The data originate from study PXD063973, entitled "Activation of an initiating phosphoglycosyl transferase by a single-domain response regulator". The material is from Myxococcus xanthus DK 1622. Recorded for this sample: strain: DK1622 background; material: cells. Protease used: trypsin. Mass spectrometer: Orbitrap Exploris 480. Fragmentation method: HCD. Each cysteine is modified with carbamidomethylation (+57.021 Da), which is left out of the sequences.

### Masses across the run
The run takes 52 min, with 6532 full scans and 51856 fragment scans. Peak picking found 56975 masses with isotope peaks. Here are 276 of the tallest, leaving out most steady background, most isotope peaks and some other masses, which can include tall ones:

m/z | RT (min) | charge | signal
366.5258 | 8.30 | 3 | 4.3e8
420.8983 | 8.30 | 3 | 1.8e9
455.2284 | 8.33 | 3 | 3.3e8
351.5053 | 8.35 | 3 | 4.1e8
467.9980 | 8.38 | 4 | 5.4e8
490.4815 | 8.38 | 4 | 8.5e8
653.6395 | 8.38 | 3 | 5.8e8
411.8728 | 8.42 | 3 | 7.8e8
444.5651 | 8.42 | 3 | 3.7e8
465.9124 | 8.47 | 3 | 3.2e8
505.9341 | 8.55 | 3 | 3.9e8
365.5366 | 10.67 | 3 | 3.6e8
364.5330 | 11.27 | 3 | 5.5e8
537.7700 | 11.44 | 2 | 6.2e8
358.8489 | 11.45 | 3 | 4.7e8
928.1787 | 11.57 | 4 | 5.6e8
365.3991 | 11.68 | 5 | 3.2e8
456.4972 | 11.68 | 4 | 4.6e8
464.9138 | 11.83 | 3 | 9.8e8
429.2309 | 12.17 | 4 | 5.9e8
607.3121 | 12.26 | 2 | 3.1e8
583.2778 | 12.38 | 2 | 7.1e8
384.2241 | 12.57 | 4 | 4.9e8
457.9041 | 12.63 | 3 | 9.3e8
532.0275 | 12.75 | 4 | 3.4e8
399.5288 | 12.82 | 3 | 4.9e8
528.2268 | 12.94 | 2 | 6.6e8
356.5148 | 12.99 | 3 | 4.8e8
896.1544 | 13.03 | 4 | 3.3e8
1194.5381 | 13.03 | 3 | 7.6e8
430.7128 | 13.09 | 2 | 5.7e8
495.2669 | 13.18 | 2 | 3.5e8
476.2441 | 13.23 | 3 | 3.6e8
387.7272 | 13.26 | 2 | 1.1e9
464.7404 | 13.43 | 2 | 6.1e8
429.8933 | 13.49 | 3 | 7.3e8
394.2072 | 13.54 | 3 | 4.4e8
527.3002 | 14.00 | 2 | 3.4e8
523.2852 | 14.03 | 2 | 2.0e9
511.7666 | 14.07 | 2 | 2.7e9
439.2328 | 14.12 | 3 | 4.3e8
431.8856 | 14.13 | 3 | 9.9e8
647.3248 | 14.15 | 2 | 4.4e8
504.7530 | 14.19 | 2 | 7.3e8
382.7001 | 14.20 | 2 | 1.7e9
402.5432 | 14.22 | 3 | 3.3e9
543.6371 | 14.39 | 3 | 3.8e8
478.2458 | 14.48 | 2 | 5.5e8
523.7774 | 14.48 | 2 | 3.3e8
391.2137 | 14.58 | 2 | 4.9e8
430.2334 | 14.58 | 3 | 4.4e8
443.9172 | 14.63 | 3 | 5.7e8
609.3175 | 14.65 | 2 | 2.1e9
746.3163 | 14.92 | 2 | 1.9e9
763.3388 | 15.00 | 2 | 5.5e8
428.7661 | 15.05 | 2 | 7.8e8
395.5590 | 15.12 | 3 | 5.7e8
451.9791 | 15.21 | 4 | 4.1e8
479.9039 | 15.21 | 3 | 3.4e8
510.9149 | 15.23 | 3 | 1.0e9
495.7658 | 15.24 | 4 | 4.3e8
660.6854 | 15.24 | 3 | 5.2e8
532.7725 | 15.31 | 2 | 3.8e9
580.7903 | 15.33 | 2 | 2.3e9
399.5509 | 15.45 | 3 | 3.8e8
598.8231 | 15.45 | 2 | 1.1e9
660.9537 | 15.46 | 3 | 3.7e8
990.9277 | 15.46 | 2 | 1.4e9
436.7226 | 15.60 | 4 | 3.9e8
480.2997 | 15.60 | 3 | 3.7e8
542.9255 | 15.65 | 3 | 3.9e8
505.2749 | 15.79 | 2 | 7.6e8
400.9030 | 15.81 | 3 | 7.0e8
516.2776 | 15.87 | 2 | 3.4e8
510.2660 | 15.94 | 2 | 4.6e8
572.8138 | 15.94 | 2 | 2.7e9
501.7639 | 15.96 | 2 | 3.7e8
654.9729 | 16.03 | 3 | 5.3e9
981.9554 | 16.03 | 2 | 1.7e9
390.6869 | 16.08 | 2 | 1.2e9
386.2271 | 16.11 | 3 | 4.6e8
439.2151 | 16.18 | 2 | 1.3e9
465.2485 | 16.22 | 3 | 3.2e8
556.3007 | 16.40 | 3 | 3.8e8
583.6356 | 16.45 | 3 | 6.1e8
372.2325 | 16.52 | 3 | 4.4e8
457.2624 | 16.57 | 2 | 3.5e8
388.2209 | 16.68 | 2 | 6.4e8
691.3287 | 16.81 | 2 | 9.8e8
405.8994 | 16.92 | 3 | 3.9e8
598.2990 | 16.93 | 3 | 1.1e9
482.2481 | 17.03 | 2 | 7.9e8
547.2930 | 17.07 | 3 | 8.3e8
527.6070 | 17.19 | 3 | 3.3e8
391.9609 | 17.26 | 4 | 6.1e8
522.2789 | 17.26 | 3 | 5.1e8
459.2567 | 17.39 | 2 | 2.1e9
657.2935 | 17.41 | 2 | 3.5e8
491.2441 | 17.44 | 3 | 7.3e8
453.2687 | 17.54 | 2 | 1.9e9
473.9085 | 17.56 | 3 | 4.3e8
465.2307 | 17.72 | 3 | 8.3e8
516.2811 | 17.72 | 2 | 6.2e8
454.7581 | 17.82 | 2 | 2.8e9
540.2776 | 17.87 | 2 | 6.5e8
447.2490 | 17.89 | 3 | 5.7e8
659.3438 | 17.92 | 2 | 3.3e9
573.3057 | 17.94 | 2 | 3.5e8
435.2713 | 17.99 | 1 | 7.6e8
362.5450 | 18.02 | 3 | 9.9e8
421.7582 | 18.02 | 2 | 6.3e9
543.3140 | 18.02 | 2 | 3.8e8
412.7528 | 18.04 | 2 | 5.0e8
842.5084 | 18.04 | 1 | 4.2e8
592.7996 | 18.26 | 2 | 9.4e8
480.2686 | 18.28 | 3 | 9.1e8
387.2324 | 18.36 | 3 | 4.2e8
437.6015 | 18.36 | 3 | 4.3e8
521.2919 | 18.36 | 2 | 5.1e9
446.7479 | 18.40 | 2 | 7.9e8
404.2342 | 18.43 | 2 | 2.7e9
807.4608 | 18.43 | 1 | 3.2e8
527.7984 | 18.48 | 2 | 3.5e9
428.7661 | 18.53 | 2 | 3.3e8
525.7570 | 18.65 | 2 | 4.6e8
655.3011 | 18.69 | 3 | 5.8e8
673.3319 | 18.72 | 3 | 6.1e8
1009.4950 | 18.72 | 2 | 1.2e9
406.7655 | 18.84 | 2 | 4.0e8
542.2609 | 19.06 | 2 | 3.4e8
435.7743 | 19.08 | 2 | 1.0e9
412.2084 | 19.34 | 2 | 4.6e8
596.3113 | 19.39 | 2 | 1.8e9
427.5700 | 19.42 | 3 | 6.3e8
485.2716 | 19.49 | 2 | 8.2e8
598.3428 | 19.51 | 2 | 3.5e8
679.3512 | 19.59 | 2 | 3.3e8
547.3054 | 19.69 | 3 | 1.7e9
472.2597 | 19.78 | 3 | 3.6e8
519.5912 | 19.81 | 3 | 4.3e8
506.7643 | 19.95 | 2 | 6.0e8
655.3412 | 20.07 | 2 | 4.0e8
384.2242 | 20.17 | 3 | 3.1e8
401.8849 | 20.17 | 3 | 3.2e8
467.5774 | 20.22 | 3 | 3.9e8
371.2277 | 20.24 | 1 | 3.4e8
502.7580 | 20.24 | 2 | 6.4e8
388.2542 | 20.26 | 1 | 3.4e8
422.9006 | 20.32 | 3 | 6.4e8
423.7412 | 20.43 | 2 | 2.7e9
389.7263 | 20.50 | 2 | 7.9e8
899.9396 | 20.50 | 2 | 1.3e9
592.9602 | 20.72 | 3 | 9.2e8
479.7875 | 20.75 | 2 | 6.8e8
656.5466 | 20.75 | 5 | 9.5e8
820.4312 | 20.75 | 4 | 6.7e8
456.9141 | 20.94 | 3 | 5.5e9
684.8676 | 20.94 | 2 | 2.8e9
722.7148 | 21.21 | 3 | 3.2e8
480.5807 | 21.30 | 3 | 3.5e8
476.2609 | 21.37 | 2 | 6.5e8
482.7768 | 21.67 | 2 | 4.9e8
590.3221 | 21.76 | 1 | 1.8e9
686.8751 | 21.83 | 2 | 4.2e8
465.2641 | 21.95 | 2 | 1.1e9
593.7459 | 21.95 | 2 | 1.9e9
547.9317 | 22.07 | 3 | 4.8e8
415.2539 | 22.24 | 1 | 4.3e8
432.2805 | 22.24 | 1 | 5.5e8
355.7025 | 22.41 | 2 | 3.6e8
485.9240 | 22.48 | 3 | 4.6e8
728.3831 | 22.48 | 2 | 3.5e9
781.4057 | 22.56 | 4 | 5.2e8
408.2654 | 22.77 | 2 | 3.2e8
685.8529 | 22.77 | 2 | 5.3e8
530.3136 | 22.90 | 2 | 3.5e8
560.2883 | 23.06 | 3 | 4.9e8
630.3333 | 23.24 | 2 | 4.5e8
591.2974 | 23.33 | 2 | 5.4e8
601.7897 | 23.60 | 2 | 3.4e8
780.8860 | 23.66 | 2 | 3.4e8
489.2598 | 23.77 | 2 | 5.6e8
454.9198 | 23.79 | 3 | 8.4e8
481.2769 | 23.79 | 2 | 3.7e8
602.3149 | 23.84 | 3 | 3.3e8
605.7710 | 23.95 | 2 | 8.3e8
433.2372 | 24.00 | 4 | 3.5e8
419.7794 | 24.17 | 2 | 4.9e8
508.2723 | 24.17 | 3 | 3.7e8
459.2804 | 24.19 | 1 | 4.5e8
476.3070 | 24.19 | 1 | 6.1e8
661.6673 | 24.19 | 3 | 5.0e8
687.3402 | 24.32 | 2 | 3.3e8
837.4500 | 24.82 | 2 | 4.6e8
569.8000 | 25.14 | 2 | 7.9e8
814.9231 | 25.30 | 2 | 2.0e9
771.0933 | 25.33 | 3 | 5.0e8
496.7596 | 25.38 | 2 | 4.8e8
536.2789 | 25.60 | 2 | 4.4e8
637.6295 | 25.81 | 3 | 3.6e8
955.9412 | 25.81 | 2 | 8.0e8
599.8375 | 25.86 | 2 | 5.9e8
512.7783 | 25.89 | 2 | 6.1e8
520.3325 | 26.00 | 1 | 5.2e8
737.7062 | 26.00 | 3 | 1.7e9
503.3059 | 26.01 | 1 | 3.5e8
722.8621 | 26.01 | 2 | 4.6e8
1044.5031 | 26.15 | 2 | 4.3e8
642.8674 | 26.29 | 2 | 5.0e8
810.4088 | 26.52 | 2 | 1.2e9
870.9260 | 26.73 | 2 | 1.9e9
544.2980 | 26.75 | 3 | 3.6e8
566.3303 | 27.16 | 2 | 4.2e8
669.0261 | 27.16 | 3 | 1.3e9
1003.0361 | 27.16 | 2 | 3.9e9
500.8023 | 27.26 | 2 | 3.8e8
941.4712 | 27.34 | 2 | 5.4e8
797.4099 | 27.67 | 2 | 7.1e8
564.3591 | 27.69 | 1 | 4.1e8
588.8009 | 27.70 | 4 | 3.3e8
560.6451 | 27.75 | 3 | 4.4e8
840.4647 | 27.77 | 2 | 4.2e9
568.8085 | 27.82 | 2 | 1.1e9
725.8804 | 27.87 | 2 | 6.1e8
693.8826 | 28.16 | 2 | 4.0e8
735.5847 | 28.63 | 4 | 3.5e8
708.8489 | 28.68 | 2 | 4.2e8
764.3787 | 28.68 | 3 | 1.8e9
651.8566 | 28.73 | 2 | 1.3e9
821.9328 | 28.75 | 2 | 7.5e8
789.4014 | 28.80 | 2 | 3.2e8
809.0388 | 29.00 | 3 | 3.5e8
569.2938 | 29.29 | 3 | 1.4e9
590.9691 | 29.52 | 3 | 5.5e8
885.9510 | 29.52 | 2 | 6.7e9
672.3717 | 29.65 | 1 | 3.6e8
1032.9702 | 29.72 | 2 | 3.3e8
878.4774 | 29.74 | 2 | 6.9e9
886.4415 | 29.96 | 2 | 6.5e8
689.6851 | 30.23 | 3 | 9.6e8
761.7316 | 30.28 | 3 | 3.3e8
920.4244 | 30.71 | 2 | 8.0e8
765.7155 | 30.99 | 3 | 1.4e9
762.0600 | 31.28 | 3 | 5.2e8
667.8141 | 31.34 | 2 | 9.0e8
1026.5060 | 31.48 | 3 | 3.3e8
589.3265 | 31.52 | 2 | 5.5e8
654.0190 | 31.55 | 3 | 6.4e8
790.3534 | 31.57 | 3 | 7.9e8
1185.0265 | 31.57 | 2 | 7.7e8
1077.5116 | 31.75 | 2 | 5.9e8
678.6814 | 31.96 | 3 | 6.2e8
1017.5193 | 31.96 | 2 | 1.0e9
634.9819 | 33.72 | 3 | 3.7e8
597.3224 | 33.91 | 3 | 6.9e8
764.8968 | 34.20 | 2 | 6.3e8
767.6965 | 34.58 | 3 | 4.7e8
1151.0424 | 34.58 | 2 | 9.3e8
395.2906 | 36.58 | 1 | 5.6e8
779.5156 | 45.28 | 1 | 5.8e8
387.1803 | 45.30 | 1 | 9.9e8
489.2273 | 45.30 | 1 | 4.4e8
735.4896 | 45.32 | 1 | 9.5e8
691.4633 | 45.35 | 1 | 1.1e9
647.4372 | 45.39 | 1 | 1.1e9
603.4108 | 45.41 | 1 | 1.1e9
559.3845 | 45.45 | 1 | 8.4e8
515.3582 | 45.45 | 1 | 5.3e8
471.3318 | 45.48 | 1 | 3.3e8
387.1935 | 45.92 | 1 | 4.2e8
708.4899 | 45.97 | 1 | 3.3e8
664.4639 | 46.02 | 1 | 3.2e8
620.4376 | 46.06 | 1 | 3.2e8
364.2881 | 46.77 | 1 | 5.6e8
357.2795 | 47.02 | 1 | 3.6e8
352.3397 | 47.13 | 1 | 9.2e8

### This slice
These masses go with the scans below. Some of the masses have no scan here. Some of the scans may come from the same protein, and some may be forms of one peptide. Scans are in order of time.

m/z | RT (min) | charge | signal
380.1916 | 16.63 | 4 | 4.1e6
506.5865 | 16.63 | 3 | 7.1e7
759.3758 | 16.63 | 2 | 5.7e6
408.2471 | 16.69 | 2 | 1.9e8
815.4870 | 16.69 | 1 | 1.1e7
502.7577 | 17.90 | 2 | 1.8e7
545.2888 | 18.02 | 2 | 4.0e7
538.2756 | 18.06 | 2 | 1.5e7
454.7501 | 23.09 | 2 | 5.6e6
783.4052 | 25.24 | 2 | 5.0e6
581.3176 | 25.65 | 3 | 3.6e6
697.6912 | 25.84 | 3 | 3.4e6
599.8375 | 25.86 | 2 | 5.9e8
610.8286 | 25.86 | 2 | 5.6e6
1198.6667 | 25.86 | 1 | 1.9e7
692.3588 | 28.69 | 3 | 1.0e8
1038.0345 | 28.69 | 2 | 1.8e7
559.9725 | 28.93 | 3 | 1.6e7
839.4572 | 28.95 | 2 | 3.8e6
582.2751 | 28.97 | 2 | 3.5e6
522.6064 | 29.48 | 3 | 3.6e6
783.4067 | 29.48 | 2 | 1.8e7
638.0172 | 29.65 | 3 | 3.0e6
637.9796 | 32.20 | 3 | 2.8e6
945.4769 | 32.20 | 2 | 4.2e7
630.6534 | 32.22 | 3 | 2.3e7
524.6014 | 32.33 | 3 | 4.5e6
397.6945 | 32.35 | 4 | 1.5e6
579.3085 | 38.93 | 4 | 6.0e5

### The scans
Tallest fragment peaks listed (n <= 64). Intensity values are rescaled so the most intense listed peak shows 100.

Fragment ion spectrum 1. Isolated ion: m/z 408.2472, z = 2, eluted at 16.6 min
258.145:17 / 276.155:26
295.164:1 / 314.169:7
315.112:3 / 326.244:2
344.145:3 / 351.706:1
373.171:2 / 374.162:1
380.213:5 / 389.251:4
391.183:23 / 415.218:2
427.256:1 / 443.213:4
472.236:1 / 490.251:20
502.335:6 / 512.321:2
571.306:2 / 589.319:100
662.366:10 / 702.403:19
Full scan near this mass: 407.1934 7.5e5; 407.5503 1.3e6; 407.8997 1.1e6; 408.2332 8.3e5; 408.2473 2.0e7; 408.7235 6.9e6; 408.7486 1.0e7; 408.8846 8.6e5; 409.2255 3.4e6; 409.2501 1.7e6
Annotated peaks: 276.155 -> y2+; 391.183 -> y3+; 490.251 -> y4+; 589.319 -> y5+; 295.164 -> y5++; 702.403 -> y6+; 351.706 -> y6++; 326.244 -> b3+; 258.145 -> y2-H2O+; 373.171 -> y3-H2O+; 472.236 -> y4-H2O+; 571.306 -> y5-H2O+; 314.169 -> internal VVD; 344.145 -> internal VDE; 427.256 -> internal IVVD; 443.213 -> internal VVDE
Best match: LIVVDEK
Reliability: very high
Another precursor seems to contribute: GPCITIR (2+, m/z 408.72): 315.112 -> b3+; 389.251 -> y3+; 502.335 -> y4+; 662.366 -> y5+

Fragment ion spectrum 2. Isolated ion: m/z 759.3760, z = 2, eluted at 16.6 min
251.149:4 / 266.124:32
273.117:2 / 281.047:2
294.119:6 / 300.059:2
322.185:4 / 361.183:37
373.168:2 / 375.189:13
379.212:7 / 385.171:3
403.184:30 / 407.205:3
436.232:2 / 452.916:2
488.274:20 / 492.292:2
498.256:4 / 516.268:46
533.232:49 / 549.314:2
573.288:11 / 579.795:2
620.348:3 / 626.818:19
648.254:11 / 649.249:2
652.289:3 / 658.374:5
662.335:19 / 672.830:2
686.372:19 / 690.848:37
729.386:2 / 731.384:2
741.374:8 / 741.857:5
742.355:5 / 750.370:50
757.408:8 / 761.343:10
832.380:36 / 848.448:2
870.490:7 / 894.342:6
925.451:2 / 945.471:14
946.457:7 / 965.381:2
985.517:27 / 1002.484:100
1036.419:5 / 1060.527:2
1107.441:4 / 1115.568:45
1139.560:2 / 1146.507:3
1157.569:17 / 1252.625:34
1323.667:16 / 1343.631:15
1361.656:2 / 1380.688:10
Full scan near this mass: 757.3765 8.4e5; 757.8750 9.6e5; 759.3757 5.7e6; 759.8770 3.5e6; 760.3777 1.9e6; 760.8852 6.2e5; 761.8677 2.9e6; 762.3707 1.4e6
Annotated peaks: 361.183 -> y3+; 533.232 -> y5+; 648.254 -> y6+; 761.343 -> y7+; 832.380 -> y8+; 945.471 -> y9+; 1002.484 -> y10+; 1115.568 -> y11+; 1252.625 -> y12+; 626.818 -> y12++; 1323.667 -> y13+; 662.335 -> y13++; 1380.688 -> y14+; 690.848 -> y14++; 266.124 -> b3+; 403.184 -> b4+; 516.268 -> b5+; 573.288 -> b6+; 686.372 -> b7+; 757.408 -> b8+; 379.212 -> b8++; 870.490 -> b9+; 985.517 -> b10+; 1157.569 -> b12+; 1343.631 -> b14+; 273.117 -> y2-NH3+; 385.171 -> b4-H2O+; 498.256 -> b5-H2O+; 1139.560 -> b12-H2O+; 375.189 -> a4+; 488.274 -> a5+; 658.374 -> a7+; 750.370 -> prec-H2O++; 251.149 -> internal HL; 322.185 -> internal AHL
Best match: HGAHLGIALDGDADR
Reliability: very high

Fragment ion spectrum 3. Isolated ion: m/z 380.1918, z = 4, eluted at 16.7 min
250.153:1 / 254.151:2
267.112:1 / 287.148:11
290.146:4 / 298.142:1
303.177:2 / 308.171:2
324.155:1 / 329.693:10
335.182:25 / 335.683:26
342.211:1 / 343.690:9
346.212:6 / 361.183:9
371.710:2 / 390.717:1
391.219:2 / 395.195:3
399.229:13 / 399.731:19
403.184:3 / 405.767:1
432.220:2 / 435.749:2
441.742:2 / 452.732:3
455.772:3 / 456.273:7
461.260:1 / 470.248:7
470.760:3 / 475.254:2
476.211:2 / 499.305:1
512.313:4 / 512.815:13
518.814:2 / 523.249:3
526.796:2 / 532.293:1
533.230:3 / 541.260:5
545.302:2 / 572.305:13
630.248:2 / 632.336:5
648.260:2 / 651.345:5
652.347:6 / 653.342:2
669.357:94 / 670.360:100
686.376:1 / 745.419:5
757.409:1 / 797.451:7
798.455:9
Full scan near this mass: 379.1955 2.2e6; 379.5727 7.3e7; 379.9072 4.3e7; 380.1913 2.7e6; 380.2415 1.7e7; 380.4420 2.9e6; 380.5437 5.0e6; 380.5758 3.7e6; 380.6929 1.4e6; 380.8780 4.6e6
Same neutral mass as scan 2, at another charge and at about the same time. Recurring here: scan 2's b4+, b7+, b8+, y3+, y5+ and y6+.
Annotated peaks: 290.146 -> y2+; 361.183 -> y3+; 476.211 -> y4+; 533.230 -> y5+; 648.260 -> y6+; 403.184 -> b4+; 287.148 -> b6++; 686.376 -> b7+; 343.690 -> b7++; 757.409 -> b8+; 435.749 -> b9++; 630.248 -> y6-H2O+
Best match: HGAHLGIALDGDADR
Reliability: high
Another precursor seems to contribute: LIIKPPEAQK (3+, m/z 379.57): 475.254 -> y4+; 572.305 -> y5+; 669.357 -> y6+; 797.451 -> y7+

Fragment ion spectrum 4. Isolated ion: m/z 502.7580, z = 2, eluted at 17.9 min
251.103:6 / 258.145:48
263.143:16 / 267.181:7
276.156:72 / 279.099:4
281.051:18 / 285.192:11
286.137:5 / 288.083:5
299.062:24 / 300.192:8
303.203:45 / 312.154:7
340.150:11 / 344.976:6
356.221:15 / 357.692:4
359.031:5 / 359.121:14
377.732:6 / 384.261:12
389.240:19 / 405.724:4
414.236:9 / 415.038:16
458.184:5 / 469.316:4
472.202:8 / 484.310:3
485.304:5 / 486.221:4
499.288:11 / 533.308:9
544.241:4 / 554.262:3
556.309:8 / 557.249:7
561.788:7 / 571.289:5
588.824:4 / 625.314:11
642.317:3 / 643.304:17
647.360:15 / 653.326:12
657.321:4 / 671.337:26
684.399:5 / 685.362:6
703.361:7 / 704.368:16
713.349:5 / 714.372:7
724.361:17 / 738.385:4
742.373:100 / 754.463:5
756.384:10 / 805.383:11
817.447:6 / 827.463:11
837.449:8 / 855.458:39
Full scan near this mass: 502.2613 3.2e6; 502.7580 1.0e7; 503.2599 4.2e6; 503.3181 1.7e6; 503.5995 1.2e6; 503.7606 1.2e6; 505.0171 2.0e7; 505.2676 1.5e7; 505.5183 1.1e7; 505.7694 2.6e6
Annotated peaks: 263.143 -> y2+; 285.192 -> b3+; 384.261 -> b4+; 499.288 -> b5+; 556.309 -> b6+; 671.337 -> b7+; 742.373 -> b8+; 855.458 -> b9+; 267.181 -> b3-H2O+; 653.326 -> b7-H2O+; 724.361 -> b8-H2O+; 837.449 -> b9-H2O+; 827.463 -> a9+; 288.083 -> internal DGD; 359.121 -> internal DGDA
Best match: GKVVDGDAIM
Reliability: very high

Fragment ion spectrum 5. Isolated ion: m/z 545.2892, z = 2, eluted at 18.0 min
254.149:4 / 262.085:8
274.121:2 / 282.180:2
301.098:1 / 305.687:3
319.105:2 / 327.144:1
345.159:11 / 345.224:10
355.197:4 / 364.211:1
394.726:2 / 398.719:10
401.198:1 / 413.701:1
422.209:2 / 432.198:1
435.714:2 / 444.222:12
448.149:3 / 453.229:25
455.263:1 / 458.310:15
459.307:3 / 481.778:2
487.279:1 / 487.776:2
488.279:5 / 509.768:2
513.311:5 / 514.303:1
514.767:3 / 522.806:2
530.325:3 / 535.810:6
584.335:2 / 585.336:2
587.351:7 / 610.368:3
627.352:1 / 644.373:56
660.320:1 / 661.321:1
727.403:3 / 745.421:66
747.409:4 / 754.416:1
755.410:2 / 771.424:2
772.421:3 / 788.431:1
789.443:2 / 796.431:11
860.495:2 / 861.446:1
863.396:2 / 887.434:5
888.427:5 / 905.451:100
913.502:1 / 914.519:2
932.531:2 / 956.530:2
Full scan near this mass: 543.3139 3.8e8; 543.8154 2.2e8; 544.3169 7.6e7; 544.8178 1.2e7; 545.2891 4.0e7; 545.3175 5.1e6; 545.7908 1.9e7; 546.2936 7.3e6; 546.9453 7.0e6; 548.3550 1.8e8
Annotated peaks: 345.224 -> y3+; 458.310 -> y4+; 587.351 -> y5+; 644.373 -> y6+; 745.421 -> y7+; 905.451 -> y8+; 453.229 -> y8++; 509.768 -> y9++; 345.159 -> b3+; 627.352 -> y6-NH3+; 727.403 -> y7-H2O+; 364.211 -> y7-H2O++; 887.434 -> y8-H2O+; 888.427 -> y8-NH3+; 444.222 -> y8-H2O++; 262.085 -> internal CT; 274.121 -> internal IC; 301.098 -> internal CTG-H2O; 319.105 -> internal CTG; 448.149 -> internal CTGE
Best match: AICTGELVAR
Reliability: very high

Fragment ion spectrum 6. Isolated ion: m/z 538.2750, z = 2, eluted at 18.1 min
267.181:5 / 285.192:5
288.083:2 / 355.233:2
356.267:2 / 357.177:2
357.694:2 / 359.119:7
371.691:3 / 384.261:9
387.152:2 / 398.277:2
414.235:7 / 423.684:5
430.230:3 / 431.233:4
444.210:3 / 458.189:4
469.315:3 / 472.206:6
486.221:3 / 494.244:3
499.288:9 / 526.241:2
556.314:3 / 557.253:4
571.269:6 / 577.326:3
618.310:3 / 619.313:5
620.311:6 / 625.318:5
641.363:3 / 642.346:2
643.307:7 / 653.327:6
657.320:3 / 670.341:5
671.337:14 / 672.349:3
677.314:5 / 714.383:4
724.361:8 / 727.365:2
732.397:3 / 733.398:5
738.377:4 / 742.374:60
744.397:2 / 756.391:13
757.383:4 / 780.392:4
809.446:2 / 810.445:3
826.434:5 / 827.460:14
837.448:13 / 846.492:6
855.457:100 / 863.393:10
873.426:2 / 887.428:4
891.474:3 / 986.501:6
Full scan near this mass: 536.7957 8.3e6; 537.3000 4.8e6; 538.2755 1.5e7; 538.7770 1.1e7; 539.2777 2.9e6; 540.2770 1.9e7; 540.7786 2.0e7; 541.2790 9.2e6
Compared with scan 4, the neutral mass is about 71.03 Da heavier. Recurring here: that scan's b3+, b4+, b5+, b6+, b7+, b8+ and b9+.
Annotated peaks: 285.192 -> b3+; 384.261 -> b4+; 499.288 -> b5+; 556.314 -> b6+; 671.337 -> b7+; 742.374 -> b8+; 371.691 -> b8++; 855.457 -> b9+; 986.501 -> b10+; 267.181 -> b3-H2O+; 653.327 -> b7-H2O+; 724.361 -> b8-H2O+; 837.448 -> b9-H2O+; 356.267 -> a4+; 714.383 -> a8+; 827.460 -> a9+; 288.083 -> internal DGD; 357.177 -> internal GDAI; 359.119 -> internal DGDA; 387.152 -> internal VDGD
Best match: GKVVDGDAIMA
Reliability: very high

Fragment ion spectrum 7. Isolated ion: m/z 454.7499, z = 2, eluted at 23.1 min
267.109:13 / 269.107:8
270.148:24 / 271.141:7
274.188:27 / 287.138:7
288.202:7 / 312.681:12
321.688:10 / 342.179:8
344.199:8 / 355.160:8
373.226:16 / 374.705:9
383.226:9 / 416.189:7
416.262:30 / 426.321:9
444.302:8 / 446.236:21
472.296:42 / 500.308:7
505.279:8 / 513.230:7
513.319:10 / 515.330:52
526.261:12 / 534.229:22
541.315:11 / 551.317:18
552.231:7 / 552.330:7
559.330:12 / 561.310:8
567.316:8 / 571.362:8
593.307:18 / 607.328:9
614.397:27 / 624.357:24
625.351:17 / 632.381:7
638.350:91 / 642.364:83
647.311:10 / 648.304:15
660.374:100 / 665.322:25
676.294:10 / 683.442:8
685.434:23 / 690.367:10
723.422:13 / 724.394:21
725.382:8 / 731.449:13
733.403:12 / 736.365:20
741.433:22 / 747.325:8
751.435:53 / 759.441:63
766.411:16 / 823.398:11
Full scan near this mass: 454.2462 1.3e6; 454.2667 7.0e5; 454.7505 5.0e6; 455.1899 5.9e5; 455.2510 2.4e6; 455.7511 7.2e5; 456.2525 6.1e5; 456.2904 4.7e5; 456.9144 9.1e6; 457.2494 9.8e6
Annotated peaks: 373.226 -> b3+; 472.296 -> b4+; 559.330 -> b5+; 660.374 -> b6+; 759.441 -> b7+; 541.315 -> b5-H2O+; 642.364 -> b6-H2O+; 321.688 -> b6-H2O++; 741.433 -> b7-H2O+; 444.302 -> a4+; 632.381 -> a6+; 731.449 -> a7+; 446.236 -> prec-NH3++; 344.199 -> internal MLV
Best match: KMLVSTVM
Reliability: high

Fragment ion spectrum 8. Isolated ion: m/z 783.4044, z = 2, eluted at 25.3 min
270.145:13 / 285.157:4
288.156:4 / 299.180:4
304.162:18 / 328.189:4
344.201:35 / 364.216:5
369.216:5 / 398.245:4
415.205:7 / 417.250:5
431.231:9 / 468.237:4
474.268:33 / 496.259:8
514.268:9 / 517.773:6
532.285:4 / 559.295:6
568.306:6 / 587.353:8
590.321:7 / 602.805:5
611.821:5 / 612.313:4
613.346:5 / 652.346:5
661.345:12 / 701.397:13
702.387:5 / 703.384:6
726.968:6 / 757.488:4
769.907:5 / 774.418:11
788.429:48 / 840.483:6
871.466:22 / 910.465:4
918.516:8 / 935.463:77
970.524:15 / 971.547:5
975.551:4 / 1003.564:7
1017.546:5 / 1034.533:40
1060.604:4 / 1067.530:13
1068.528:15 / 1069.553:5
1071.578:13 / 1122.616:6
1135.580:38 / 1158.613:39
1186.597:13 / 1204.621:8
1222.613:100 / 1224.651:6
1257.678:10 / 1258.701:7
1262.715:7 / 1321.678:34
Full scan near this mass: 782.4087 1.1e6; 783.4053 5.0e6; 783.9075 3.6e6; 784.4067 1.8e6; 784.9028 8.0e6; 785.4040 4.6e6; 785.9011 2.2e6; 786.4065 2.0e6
Annotated peaks: 304.162 -> y2+; 417.250 -> y3+; 474.268 -> y4+; 587.353 -> y5+; 701.397 -> y6+; 788.429 -> y7+; 935.463 -> y8+; 468.237 -> y8++; 1034.533 -> y9+; 517.773 -> y9++; 1135.580 -> y10+; 1222.613 -> y11+; 1321.678 -> y12+; 661.345 -> y12++; 344.201 -> b3+; 431.231 -> b4+; 532.285 -> b5+; 871.466 -> y8-CH4SO+; 1071.578 -> y10-CH4SO+; 1158.613 -> y11-CH4SO+; 602.805 -> y11-H2O++; 1257.678 -> y12-CH4SO+; 514.268 -> b5-H2O+; 613.346 -> b6-H2O+; 270.145 -> internal VST-H2O; 285.157 -> internal NIG; 288.156 -> internal VST
Best match: MLVSTVM[+15.9949]SNIGLER
Reliability: very high

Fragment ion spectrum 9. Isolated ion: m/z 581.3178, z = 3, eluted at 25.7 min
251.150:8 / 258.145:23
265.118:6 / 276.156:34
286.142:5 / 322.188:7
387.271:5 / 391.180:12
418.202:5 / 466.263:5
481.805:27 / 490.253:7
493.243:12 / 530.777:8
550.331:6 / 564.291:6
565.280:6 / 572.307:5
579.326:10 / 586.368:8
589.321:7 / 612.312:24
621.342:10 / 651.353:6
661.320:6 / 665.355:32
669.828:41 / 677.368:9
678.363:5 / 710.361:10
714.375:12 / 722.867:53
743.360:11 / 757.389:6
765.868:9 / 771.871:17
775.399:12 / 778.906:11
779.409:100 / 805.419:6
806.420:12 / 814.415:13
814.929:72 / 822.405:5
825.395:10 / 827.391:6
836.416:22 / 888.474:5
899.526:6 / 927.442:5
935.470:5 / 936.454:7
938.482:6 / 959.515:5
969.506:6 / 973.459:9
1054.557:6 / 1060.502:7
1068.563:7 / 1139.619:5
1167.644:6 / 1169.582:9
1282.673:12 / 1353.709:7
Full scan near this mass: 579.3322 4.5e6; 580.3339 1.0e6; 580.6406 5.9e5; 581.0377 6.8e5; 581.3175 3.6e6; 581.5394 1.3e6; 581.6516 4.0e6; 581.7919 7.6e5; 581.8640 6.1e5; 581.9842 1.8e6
Relative to scan 1, the neutral mass is about 926.45 Da heavier. The peaks in common include that scan's y2+, y3+, y4+ and y5+. Moved by the same mass, divided by the ion's charge: scan 1's y6++ to 814.929 (y15++ here).
Annotated peaks: 276.156 -> y2+; 391.180 -> y3+; 490.253 -> y4+; 589.321 -> y5+; 579.326 -> y10++; 665.355 -> y12++; 722.867 -> y13++; 779.409 -> y14++; 814.929 -> y15++; 927.442 -> b9+; 258.145 -> y2-H2O+; 806.420 -> y15-NH3++; 286.142 -> internal LDG
Best match: IALDGDADRLIVVDEK
Reliability: very high

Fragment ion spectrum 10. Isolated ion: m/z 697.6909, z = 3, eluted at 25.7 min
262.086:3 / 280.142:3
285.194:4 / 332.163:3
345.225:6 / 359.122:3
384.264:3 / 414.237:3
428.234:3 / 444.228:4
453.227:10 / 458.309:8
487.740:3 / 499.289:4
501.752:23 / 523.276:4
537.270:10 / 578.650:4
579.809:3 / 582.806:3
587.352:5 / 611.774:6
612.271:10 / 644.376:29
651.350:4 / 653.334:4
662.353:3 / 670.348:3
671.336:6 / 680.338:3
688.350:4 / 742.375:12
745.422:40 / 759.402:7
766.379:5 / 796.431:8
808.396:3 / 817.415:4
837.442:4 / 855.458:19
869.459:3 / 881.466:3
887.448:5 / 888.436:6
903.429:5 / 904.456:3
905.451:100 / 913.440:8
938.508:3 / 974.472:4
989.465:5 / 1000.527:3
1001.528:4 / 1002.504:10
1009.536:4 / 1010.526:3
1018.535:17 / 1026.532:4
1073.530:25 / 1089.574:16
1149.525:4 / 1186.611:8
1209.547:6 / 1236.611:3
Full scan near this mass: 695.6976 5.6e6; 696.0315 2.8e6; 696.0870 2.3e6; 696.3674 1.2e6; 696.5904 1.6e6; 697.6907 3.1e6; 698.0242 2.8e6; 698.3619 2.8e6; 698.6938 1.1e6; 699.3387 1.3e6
Compared with scan 5, this peptide measures about 1001.49 Da heavier. Shared peaks include that scan's y3+, y4+, y5+, y6+, y7+, y8+ and y8++.
Annotated peaks: 345.225 -> y3+; 458.309 -> y4+; 587.352 -> y5+; 644.376 -> y6+; 745.422 -> y7+; 905.451 -> y8+; 453.227 -> y8++; 1018.535 -> y9+; 1089.574 -> y10+; 1236.611 -> y11+; 285.194 -> b3+; 384.264 -> b4+; 499.289 -> b5+; 671.336 -> b7+; 742.375 -> b8+; 855.458 -> b9+; 428.234 -> b9++; 501.752 -> b10++; 1073.530 -> b11+; 537.270 -> b11++; 1186.611 -> b12+; 887.448 -> y8-H2O+; 444.228 -> y8-H2O++; 1000.527 -> y9-H2O+; 837.442 -> b9-H2O+; 1009.536 -> b11-CH4SO+; 262.086 -> internal CT; 332.163 -> internal AIM[+15.9949]; 359.122 -> internal DGDA
Best match: GKVVDGDAIM[+15.9949]AICTGELVAR
Reliability: very high

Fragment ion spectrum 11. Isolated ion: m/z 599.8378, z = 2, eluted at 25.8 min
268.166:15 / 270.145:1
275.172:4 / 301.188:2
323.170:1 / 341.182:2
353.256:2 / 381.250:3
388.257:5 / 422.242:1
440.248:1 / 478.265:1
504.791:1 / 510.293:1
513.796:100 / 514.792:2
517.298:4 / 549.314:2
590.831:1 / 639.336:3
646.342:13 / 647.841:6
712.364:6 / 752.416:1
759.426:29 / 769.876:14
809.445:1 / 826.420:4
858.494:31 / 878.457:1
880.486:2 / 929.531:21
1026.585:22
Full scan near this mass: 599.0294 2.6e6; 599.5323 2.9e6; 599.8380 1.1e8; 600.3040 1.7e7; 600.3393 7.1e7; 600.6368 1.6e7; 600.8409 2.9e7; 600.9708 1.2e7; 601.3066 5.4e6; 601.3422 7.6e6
Annotated peaks: 275.172 -> y3+; 388.257 -> y4+; 517.298 -> y5+; 646.342 -> y6+; 759.426 -> y7+; 858.494 -> y8+; 929.531 -> y9+; 1026.585 -> y10+; 513.796 -> y10++; 549.314 -> y11++; 270.145 -> b3+; 341.182 -> b4+; 440.248 -> b5+; 504.791 -> y10-H2O++; 323.170 -> b4-H2O+; 422.242 -> b5-H2O+; 590.831 -> prec-H2O++; 268.166 -> internal PAV; 381.250 -> internal PAVL; 510.293 -> internal PAVLE; 639.336 -> internal PAVLEE
Best match: TAPAVLEELGAK
Reliability: very high

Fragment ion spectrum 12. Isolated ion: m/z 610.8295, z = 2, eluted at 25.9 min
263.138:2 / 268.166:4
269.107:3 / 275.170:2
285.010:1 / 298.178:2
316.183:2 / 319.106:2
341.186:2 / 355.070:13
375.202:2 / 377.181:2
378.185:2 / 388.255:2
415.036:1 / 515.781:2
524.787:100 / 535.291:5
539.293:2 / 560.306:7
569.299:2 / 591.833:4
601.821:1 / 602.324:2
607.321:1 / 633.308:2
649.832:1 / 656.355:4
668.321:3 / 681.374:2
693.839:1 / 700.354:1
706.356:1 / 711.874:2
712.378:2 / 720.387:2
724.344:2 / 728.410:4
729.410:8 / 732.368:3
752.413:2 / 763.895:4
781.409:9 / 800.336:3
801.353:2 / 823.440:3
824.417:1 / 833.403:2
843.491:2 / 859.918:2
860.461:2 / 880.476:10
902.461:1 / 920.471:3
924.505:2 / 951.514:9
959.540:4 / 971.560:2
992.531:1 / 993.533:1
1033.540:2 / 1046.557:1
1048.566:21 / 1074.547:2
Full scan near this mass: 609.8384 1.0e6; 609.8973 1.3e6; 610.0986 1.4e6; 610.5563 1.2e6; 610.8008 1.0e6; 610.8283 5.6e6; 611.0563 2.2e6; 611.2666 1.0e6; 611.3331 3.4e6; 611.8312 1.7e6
Compared with scan 11, this peptide measures about 21.98 Da heavier. The peaks in common include that scan's b4+, y3+ and y4+. Moved by the same mass: scan 11's y6+ to 668.321, y7+ to 781.409, y8+ to 880.476, y9+ to 951.514, y10+ to 1048.566.
Annotated peaks: 275.170 -> y3+; 388.255 -> y4+; 668.321 -> y6+; 781.409 -> y7+; 880.476 -> y8+; 951.514 -> y9+; 1048.566 -> y10+; 524.787 -> y10++; 560.306 -> y11++; 341.186 -> b4+; 833.403 -> b8+; 1074.547 -> b11+; 515.781 -> y10-H2O++; 1046.557 -> a11+; 601.821 -> prec-H2O++; 268.166 -> internal PAV; 602.324 -> prec-H2O++ isotope
Best match: TAPAVLEELGAK with a sodium ion in place of a proton (+21.982 Da) (unlocalised)
Reliability: high

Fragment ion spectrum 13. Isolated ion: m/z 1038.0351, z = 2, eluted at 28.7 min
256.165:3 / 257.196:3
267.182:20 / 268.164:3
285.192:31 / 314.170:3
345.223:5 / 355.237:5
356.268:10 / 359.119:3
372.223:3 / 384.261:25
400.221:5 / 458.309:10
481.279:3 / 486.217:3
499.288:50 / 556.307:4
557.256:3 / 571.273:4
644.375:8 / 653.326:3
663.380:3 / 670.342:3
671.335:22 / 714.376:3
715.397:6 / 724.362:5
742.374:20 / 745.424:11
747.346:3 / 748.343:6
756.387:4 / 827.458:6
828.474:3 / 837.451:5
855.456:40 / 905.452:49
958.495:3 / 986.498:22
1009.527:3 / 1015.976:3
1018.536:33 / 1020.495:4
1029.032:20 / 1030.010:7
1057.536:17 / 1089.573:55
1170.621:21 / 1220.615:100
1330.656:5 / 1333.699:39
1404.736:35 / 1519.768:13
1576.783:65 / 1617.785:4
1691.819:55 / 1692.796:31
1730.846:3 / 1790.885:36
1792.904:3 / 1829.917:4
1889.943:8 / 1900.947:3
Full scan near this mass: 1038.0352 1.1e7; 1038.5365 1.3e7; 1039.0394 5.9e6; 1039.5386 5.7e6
Relative to scan 10, the neutral mass is about 16.00 Da lighter. The peaks in common include that scan's b9+, y3+, y4+, y6+, y7+, y8+, y9+ and y10+. Shifted by that mass: that scan's b11+ to 1057.536, b12+ to 1170.621, y11+ to 1220.615.
Annotated peaks: 345.223 -> y3+; 458.309 -> y4+; 644.375 -> y6+; 745.424 -> y7+; 905.452 -> y8+; 1018.536 -> y9+; 1089.573 -> y10+; 1220.615 -> y11+; 1333.699 -> y12+; 1404.736 -> y13+; 1519.768 -> y14+; 1576.783 -> y15+; 1691.819 -> y16+; 1790.885 -> y17+; 1889.943 -> y18+; 1009.527 -> y19++; 285.192 -> b3+; 384.261 -> b4+; 499.288 -> b5+; 556.307 -> b6+; 671.335 -> b7+; 742.374 -> b8+; 855.456 -> b9+; 986.498 -> b10+; 1057.536 -> b11+; 1170.621 -> b12+; 1330.656 -> b13+; 1730.846 -> b17+; 1829.917 -> b18+; 1900.947 -> b19+; 267.182 -> b3-H2O+; 268.164 -> b3-NH3+; 481.279 -> b5-H2O+; 653.326 -> b7-H2O+; 724.362 -> b8-H2O+; 837.451 -> b9-H2O+; 257.196 -> a3+; 356.268 -> a4+; 714.376 -> a8+; 827.458 -> a9+; 1029.032 -> prec-H2O++; 314.170 -> internal VVD; 359.119 -> internal DGDA
Best match: GKVVDGDAIMAICTGELVAR
Reliability: very high

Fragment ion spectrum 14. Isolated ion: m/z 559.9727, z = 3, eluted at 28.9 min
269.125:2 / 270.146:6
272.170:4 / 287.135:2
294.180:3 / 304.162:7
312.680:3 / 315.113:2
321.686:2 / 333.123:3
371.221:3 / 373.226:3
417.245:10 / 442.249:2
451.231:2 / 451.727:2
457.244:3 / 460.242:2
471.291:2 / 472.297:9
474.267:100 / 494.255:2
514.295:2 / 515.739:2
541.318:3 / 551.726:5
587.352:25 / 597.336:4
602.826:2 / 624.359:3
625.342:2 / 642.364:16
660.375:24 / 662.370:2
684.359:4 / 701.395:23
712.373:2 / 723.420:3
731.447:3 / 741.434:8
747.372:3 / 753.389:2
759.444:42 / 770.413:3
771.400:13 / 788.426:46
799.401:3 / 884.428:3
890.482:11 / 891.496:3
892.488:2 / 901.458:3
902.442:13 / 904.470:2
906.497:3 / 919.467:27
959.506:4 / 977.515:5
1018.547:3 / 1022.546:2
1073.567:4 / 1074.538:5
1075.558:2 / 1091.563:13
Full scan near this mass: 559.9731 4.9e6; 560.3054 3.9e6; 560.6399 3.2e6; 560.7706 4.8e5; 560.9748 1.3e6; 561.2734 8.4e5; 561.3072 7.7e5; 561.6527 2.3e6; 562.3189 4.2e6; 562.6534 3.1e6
Against scan 7, this peptide measures about 769.41 Da heavier. Shared peaks include that scan's b3+, b4+, b6+ and b7+.
Annotated peaks: 304.162 -> y2+; 417.245 -> y3+; 474.267 -> y4+; 587.352 -> y5+; 294.180 -> y5++; 701.395 -> y6+; 788.426 -> y7+; 919.467 -> y8+; 460.242 -> y8++; 373.226 -> b3+; 472.297 -> b4+; 660.375 -> b6+; 759.444 -> b7+; 890.482 -> b8+; 977.515 -> b9+; 1091.563 -> b10+; 602.826 -> b11++; 287.135 -> y2-NH3+; 457.244 -> y4-NH3+; 770.413 -> y7-H2O+; 771.400 -> y7-NH3+; 901.458 -> y8-H2O+; 902.442 -> y8-NH3+; 451.231 -> y8-H2O++; 451.727 -> y8-NH3++; 541.318 -> b5-H2O+; 642.364 -> b6-H2O+; 321.686 -> b6-H2O++; 741.434 -> b7-H2O+; 371.221 -> b7-H2O++; 959.506 -> b9-H2O+; 1074.538 -> b10-NH3+; 731.447 -> a7+; 315.113 -> internal MSN-H2O; 333.123 -> internal MSN
Best match: KMLVSTVMSNIGLER
Reliability: very high

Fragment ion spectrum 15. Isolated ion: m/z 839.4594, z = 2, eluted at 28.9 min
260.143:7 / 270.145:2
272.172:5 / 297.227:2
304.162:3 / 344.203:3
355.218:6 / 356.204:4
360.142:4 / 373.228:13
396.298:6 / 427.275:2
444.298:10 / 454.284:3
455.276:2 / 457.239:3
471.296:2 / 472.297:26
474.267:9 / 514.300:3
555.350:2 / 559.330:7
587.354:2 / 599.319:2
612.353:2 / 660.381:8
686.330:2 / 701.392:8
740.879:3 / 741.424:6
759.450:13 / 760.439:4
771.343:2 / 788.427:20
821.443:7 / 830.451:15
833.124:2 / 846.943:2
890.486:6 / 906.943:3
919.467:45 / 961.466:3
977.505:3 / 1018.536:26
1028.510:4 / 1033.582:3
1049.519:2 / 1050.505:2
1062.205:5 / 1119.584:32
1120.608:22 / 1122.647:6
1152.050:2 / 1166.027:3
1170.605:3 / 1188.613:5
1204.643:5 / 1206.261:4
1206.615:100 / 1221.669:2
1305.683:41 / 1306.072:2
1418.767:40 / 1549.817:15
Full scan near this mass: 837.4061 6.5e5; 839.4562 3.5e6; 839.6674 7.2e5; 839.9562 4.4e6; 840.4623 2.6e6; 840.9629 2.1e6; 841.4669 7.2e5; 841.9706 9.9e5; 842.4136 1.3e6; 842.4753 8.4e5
Same neutral mass as scan 14, in a different charge state and at about the same time. The peaks in common include scan 14's b7+, b8+, y2+, y4+, y5+, y6+, y7+ and y8+.
Annotated peaks: 304.162 -> y2+; 474.267 -> y4+; 587.354 -> y5+; 701.392 -> y6+; 788.427 -> y7+; 919.467 -> y8+; 1018.536 -> y9+; 1119.584 -> y10+; 1206.615 -> y11+; 1305.683 -> y12+; 1418.767 -> y13+; 1549.817 -> y14+; 260.143 -> b2+; 373.228 -> b3+; 472.297 -> b4+; 559.330 -> b5+; 660.381 -> b6+; 759.450 -> b7+; 890.486 -> b8+; 1204.643 -> b11+; 457.239 -> y4-NH3+; 1188.613 -> y11-H2O+; 355.218 -> b3-H2O+; 356.204 -> b3-NH3+; 454.284 -> b4-H2O+; 444.298 -> a4+; 830.451 -> prec-H2O++; 344.203 -> internal MLV
Best match: KMLVSTVMSNIGLER
Reliability: high

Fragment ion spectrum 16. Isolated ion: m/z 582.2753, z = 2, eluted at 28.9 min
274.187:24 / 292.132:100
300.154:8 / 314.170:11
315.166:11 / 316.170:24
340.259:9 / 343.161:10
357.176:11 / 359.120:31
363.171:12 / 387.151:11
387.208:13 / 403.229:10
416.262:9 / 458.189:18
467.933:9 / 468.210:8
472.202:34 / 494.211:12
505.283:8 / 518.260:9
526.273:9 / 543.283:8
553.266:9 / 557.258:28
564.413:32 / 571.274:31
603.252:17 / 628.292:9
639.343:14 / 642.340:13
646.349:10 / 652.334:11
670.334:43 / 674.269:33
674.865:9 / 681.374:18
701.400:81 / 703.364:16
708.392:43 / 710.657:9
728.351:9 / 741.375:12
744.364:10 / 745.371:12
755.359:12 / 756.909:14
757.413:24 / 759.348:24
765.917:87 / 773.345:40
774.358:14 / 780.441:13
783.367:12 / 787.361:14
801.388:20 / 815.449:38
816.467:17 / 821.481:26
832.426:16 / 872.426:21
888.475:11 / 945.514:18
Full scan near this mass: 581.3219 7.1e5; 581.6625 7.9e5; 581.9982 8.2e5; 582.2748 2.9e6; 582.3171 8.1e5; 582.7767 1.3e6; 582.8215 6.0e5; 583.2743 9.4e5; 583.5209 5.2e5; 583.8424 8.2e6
Annotated peaks: 292.132 -> y2+; 363.171 -> y3+; 494.211 -> y4+; 314.170 -> b3+; 557.258 -> b6+; 670.334 -> b7+; 801.388 -> b8+; 872.426 -> b9+; 468.210 -> b5-H2O+; 652.334 -> b7-H2O+; 783.367 -> b8-H2O+; 300.154 -> internal DAI; 316.170 -> internal AIM; 357.176 -> internal GDAI; 359.120 -> internal DGDA; 387.151 -> internal VDGD; 387.208 -> internal AIMA
Best match: VVDGDAIMAIC
Reliability: very high

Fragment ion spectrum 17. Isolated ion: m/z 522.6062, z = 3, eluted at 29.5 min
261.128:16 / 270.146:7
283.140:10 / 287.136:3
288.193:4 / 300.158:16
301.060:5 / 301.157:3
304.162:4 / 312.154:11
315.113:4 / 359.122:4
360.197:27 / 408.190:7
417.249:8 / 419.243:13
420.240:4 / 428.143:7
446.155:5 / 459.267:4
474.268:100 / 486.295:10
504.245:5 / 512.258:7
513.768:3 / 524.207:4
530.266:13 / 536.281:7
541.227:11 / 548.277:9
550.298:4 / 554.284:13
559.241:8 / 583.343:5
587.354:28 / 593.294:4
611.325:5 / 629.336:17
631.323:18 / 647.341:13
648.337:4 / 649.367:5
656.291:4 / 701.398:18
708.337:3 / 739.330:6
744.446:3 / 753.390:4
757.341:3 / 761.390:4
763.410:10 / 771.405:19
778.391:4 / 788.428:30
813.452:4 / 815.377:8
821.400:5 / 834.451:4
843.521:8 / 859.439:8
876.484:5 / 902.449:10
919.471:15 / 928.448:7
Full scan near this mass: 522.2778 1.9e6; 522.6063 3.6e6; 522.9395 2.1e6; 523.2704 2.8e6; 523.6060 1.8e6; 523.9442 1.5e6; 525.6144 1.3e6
Same neutral mass as scan 8, at another charge, but 4 min later. A modification may sit on another residue here, which would move the fragments between the two sites. The peaks in common include scan 8's y2+, y3+, y4+, y5+, y6+ and y7+.
Annotated peaks: 304.162 -> y2+; 417.249 -> y3+; 474.268 -> y4+; 587.354 -> y5+; 701.398 -> y6+; 788.428 -> y7+; 919.471 -> y8+; 261.128 -> b2+; 360.197 -> b3+; 548.277 -> b5+; 647.341 -> b6+; 778.391 -> b7+; 287.136 -> y2-NH3+; 771.405 -> y7-NH3+; 902.449 -> y8-NH3+; 530.266 -> b5-H2O+; 583.343 -> b6-CH4SO+; 629.336 -> b6-H2O+; 300.158 -> internal GLE
Best match: M[+15.9949]LVSTVMSNIGLER
Reliability: very high

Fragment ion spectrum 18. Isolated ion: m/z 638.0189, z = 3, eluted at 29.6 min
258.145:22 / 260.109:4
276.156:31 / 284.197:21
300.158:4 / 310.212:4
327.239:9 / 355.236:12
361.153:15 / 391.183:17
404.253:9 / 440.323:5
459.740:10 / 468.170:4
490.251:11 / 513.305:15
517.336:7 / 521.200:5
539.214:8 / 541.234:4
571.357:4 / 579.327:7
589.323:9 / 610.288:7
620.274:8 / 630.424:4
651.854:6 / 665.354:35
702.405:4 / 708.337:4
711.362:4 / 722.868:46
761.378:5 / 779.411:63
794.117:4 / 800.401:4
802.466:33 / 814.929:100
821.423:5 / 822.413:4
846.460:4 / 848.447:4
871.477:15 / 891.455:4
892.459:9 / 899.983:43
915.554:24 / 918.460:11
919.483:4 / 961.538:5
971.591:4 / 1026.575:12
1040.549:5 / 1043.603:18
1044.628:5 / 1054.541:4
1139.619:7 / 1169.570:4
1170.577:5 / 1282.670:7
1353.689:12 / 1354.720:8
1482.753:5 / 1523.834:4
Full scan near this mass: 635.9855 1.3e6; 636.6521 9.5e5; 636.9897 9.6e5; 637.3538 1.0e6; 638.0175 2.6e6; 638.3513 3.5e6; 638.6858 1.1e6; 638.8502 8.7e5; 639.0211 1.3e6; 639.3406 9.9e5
Against scan 9, the neutral mass is about 170.10 Da heavier. The peaks in common include scan 9's y3+, y4+, y5+, y10++, y12++, y13++, y14++ and y15++.
Annotated peaks: 276.156 -> y2+; 391.183 -> y3+; 490.251 -> y4+; 589.323 -> y5+; 702.405 -> y6+; 971.591 -> y8+; 579.327 -> y10++; 665.354 -> y12++; 722.868 -> y13++; 779.411 -> y14++; 814.929 -> y15++; 871.477 -> y16++; 899.983 -> y17++; 284.197 -> b3+; 355.236 -> b4+; 258.145 -> y2-H2O+; 327.239 -> a4+; 300.158 -> internal ALD
Best match: LGIALDGDADRLIVVDEK
Reliability: very high

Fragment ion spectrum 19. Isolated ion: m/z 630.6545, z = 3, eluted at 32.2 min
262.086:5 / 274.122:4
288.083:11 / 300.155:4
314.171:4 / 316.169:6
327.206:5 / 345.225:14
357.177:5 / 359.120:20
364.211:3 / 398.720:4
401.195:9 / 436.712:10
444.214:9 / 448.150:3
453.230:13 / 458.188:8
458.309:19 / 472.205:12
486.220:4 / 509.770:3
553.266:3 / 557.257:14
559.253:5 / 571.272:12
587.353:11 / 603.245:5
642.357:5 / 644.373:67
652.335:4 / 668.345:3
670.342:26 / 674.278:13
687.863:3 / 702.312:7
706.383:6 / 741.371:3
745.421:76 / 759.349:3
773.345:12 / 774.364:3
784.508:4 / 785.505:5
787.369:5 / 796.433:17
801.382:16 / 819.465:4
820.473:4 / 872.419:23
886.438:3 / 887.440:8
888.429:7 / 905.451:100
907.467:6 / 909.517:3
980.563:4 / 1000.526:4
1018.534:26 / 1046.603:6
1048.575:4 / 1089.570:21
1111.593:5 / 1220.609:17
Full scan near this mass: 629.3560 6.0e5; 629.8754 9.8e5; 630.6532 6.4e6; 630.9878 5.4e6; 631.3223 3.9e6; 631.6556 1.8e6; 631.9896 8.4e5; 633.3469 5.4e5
Compared with scan 13, this peptide measures about 185.11 Da lighter. Shared peaks include that scan's y3+, y4+, y6+, y7+, y8+, y9+, y10+ and y11+. Moved by the same mass: that scan's b5+ to 314.171 (b3+ here), b7+ to 486.220 (b5+ here), b8+ to 557.257 (b6+ here), b9+ to 670.342 (b7+ here), b10+ to 801.382 (b8+ here).
Annotated peaks: 345.225 -> y3+; 458.309 -> y4+; 587.353 -> y5+; 644.373 -> y6+; 745.421 -> y7+; 905.451 -> y8+; 453.230 -> y8++; 1018.534 -> y9+; 509.770 -> y9++; 1089.570 -> y10+; 1220.609 -> y11+; 314.171 -> b3+; 486.220 -> b5+; 557.257 -> b6+; 670.342 -> b7+; 801.382 -> b8+; 872.419 -> b9+; 364.211 -> y7-H2O++; 887.440 -> y8-H2O+; 888.429 -> y8-NH3+; 1000.526 -> y9-H2O+; 652.335 -> b7-H2O+; 262.086 -> internal CT; 274.122 -> internal IC; 288.083 -> internal DGD; 300.155 -> internal DAI; 316.169 -> internal AIM; 357.177 -> internal GDAI; 359.120 -> internal DGDA; 448.150 -> internal CTGE
Best match: VVDGDAIMAICTGELVAR
Reliability: very high

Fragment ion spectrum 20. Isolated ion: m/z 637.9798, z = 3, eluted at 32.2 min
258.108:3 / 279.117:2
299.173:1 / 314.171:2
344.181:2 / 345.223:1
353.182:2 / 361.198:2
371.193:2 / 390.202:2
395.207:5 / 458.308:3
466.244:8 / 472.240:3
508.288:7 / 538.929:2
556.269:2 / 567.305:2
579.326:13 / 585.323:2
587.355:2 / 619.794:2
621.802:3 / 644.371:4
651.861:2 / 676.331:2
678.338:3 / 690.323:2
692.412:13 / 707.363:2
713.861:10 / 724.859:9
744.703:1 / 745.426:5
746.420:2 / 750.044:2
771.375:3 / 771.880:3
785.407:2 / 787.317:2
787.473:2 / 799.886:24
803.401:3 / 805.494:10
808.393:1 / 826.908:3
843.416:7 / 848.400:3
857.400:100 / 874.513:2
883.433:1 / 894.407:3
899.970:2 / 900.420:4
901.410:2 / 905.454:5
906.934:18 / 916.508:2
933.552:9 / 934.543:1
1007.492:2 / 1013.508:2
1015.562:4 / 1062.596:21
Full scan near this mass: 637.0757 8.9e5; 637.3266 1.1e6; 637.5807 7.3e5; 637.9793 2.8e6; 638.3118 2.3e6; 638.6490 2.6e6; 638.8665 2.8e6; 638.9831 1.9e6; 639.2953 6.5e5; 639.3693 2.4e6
Annotated peaks: no ion series assigned
Best match: unidentified

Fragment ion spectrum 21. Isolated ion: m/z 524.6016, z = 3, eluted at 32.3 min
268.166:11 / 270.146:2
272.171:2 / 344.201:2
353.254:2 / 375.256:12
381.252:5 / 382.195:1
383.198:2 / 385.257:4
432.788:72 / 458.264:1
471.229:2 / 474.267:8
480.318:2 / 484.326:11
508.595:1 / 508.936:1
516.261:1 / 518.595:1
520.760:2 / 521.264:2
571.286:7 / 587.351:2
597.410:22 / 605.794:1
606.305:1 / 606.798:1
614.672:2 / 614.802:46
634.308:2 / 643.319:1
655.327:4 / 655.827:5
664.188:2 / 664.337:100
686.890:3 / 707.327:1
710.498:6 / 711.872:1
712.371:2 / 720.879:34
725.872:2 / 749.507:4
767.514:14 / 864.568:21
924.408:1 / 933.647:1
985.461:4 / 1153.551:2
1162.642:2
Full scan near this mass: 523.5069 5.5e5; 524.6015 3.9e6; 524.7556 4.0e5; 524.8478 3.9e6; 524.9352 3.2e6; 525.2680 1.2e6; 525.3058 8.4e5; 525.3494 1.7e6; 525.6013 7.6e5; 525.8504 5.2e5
Annotated peaks: no ion series assigned
Best match: not identified

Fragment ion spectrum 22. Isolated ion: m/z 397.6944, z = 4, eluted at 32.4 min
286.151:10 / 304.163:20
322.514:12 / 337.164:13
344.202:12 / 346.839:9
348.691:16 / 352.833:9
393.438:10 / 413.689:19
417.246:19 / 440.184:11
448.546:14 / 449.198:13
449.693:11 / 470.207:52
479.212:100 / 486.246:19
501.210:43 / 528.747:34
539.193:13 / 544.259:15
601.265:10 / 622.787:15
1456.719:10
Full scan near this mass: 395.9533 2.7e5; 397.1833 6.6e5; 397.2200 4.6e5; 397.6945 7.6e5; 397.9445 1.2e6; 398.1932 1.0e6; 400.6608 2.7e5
Annotated peaks: no ion series assigned
Best match: unassigned

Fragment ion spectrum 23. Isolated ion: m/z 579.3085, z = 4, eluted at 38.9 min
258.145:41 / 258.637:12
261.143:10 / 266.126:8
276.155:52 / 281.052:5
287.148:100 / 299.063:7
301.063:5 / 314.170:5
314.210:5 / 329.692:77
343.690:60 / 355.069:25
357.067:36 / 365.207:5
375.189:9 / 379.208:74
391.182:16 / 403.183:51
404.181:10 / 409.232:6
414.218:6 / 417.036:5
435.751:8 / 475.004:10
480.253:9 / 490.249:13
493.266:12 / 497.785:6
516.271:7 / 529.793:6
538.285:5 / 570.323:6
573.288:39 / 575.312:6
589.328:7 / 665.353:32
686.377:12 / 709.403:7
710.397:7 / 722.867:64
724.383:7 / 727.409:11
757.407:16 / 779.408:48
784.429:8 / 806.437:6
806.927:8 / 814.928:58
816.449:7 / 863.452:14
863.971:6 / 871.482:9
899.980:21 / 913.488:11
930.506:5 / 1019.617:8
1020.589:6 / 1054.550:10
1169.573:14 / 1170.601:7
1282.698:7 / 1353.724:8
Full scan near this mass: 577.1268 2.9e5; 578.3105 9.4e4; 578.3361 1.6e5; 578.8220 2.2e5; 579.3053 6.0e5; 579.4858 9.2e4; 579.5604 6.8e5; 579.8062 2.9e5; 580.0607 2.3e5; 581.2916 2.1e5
Against scan 18, the neutral mass is about 402.17 Da heavier. The peaks in common include that scan's y2+, y3+, y4+, y12++, y13++, y14++, y15++ and y17++. Shifted by that mass: scan 18's b3+ to 686.377 (b7+ here), b4+ to 757.407 (b8+ here).
Annotated peaks: 276.155 -> y2+; 391.182 -> y3+; 490.249 -> y4+; 665.353 -> y12++; 722.867 -> y13++; 779.408 -> y14++; 814.928 -> y15++; 899.980 -> y17++; 266.126 -> b3+; 403.183 -> b4+; 516.271 -> b5+; 258.637 -> b5++; 573.288 -> b6+; 287.148 -> b6++; 686.377 -> b7+; 343.690 -> b7++; 757.407 -> b8+; 379.208 -> b8++; 435.751 -> b9++; 493.266 -> b10++; 863.452 -> b17++; 258.145 -> y2-H2O+; 570.323 -> y10-H2O++; 375.189 -> a4+; 314.170 -> internal VVD
Best match: HGAHLGIALDGDADRLIVVDEK
Reliability: very high

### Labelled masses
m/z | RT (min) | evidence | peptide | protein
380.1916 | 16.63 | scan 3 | HGAHLGIALDGDADR | glmM
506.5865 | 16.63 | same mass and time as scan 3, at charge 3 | HGAHLGIALDGDADR | glmM
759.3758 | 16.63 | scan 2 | HGAHLGIALDGDADR | glmM
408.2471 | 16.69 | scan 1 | LIVVDEK | glmM
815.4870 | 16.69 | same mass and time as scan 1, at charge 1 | LIVVDEK | glmM
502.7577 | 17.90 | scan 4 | GKVVDGDAIM | glmM
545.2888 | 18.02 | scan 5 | AICTGELVAR | glmM
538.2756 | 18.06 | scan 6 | GKVVDGDAIMA | glmM
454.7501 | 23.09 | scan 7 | KMLVSTVM | glmM
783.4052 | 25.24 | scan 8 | MLVSTVM[+15.9949]SNIGLER | glmM
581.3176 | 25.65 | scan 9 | IALDGDADRLIVVDEK | glmM
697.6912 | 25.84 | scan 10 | GKVVDGDAIM[+15.9949]AICTGELVAR | glmM
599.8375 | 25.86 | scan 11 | TAPAVLEELGAK | glmM
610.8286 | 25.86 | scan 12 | TAPAVLEELGAK with a sodium ion in place of a proton (+21.982 Da); the site is not settled | glmM
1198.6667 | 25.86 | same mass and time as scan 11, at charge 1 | TAPAVLEELGAK | glmM
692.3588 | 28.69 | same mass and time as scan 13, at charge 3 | GKVVDGDAIMAICTGELVAR | glmM
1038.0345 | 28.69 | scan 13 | GKVVDGDAIMAICTGELVAR | glmM
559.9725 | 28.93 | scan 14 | KMLVSTVMSNIGLER | glmM
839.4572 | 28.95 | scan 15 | KMLVSTVMSNIGLER | glmM
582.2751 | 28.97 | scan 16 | VVDGDAIMAIC | glmM
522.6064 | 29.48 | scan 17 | M[+15.9949]LVSTVMSNIGLER | glmM
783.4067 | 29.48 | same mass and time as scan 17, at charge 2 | M[+15.9949]LVSTVMSNIGLER | glmM
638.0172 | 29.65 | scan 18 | LGIALDGDADRLIVVDEK | glmM
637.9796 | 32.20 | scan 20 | unknown | -
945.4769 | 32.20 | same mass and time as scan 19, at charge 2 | VVDGDAIMAICTGELVAR | glmM
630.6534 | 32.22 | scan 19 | VVDGDAIMAICTGELVAR | glmM
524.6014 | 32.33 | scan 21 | unknown | -
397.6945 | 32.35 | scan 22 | unknown | -
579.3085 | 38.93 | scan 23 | HGAHLGIALDGDADRLIVVDEK | glmM

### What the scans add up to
- Scans 1, 2, 3, 4, 5, 6, 7, 8, 9, 10, 11, 12, 13, 14, 15, 16, 17, 18, 19 and 23: 15 peptides of Phosphoglucosamine mutase (glmM, Q1D498). These scans cover residues 199-210, 242-283 and 289-303 of its 458 residues.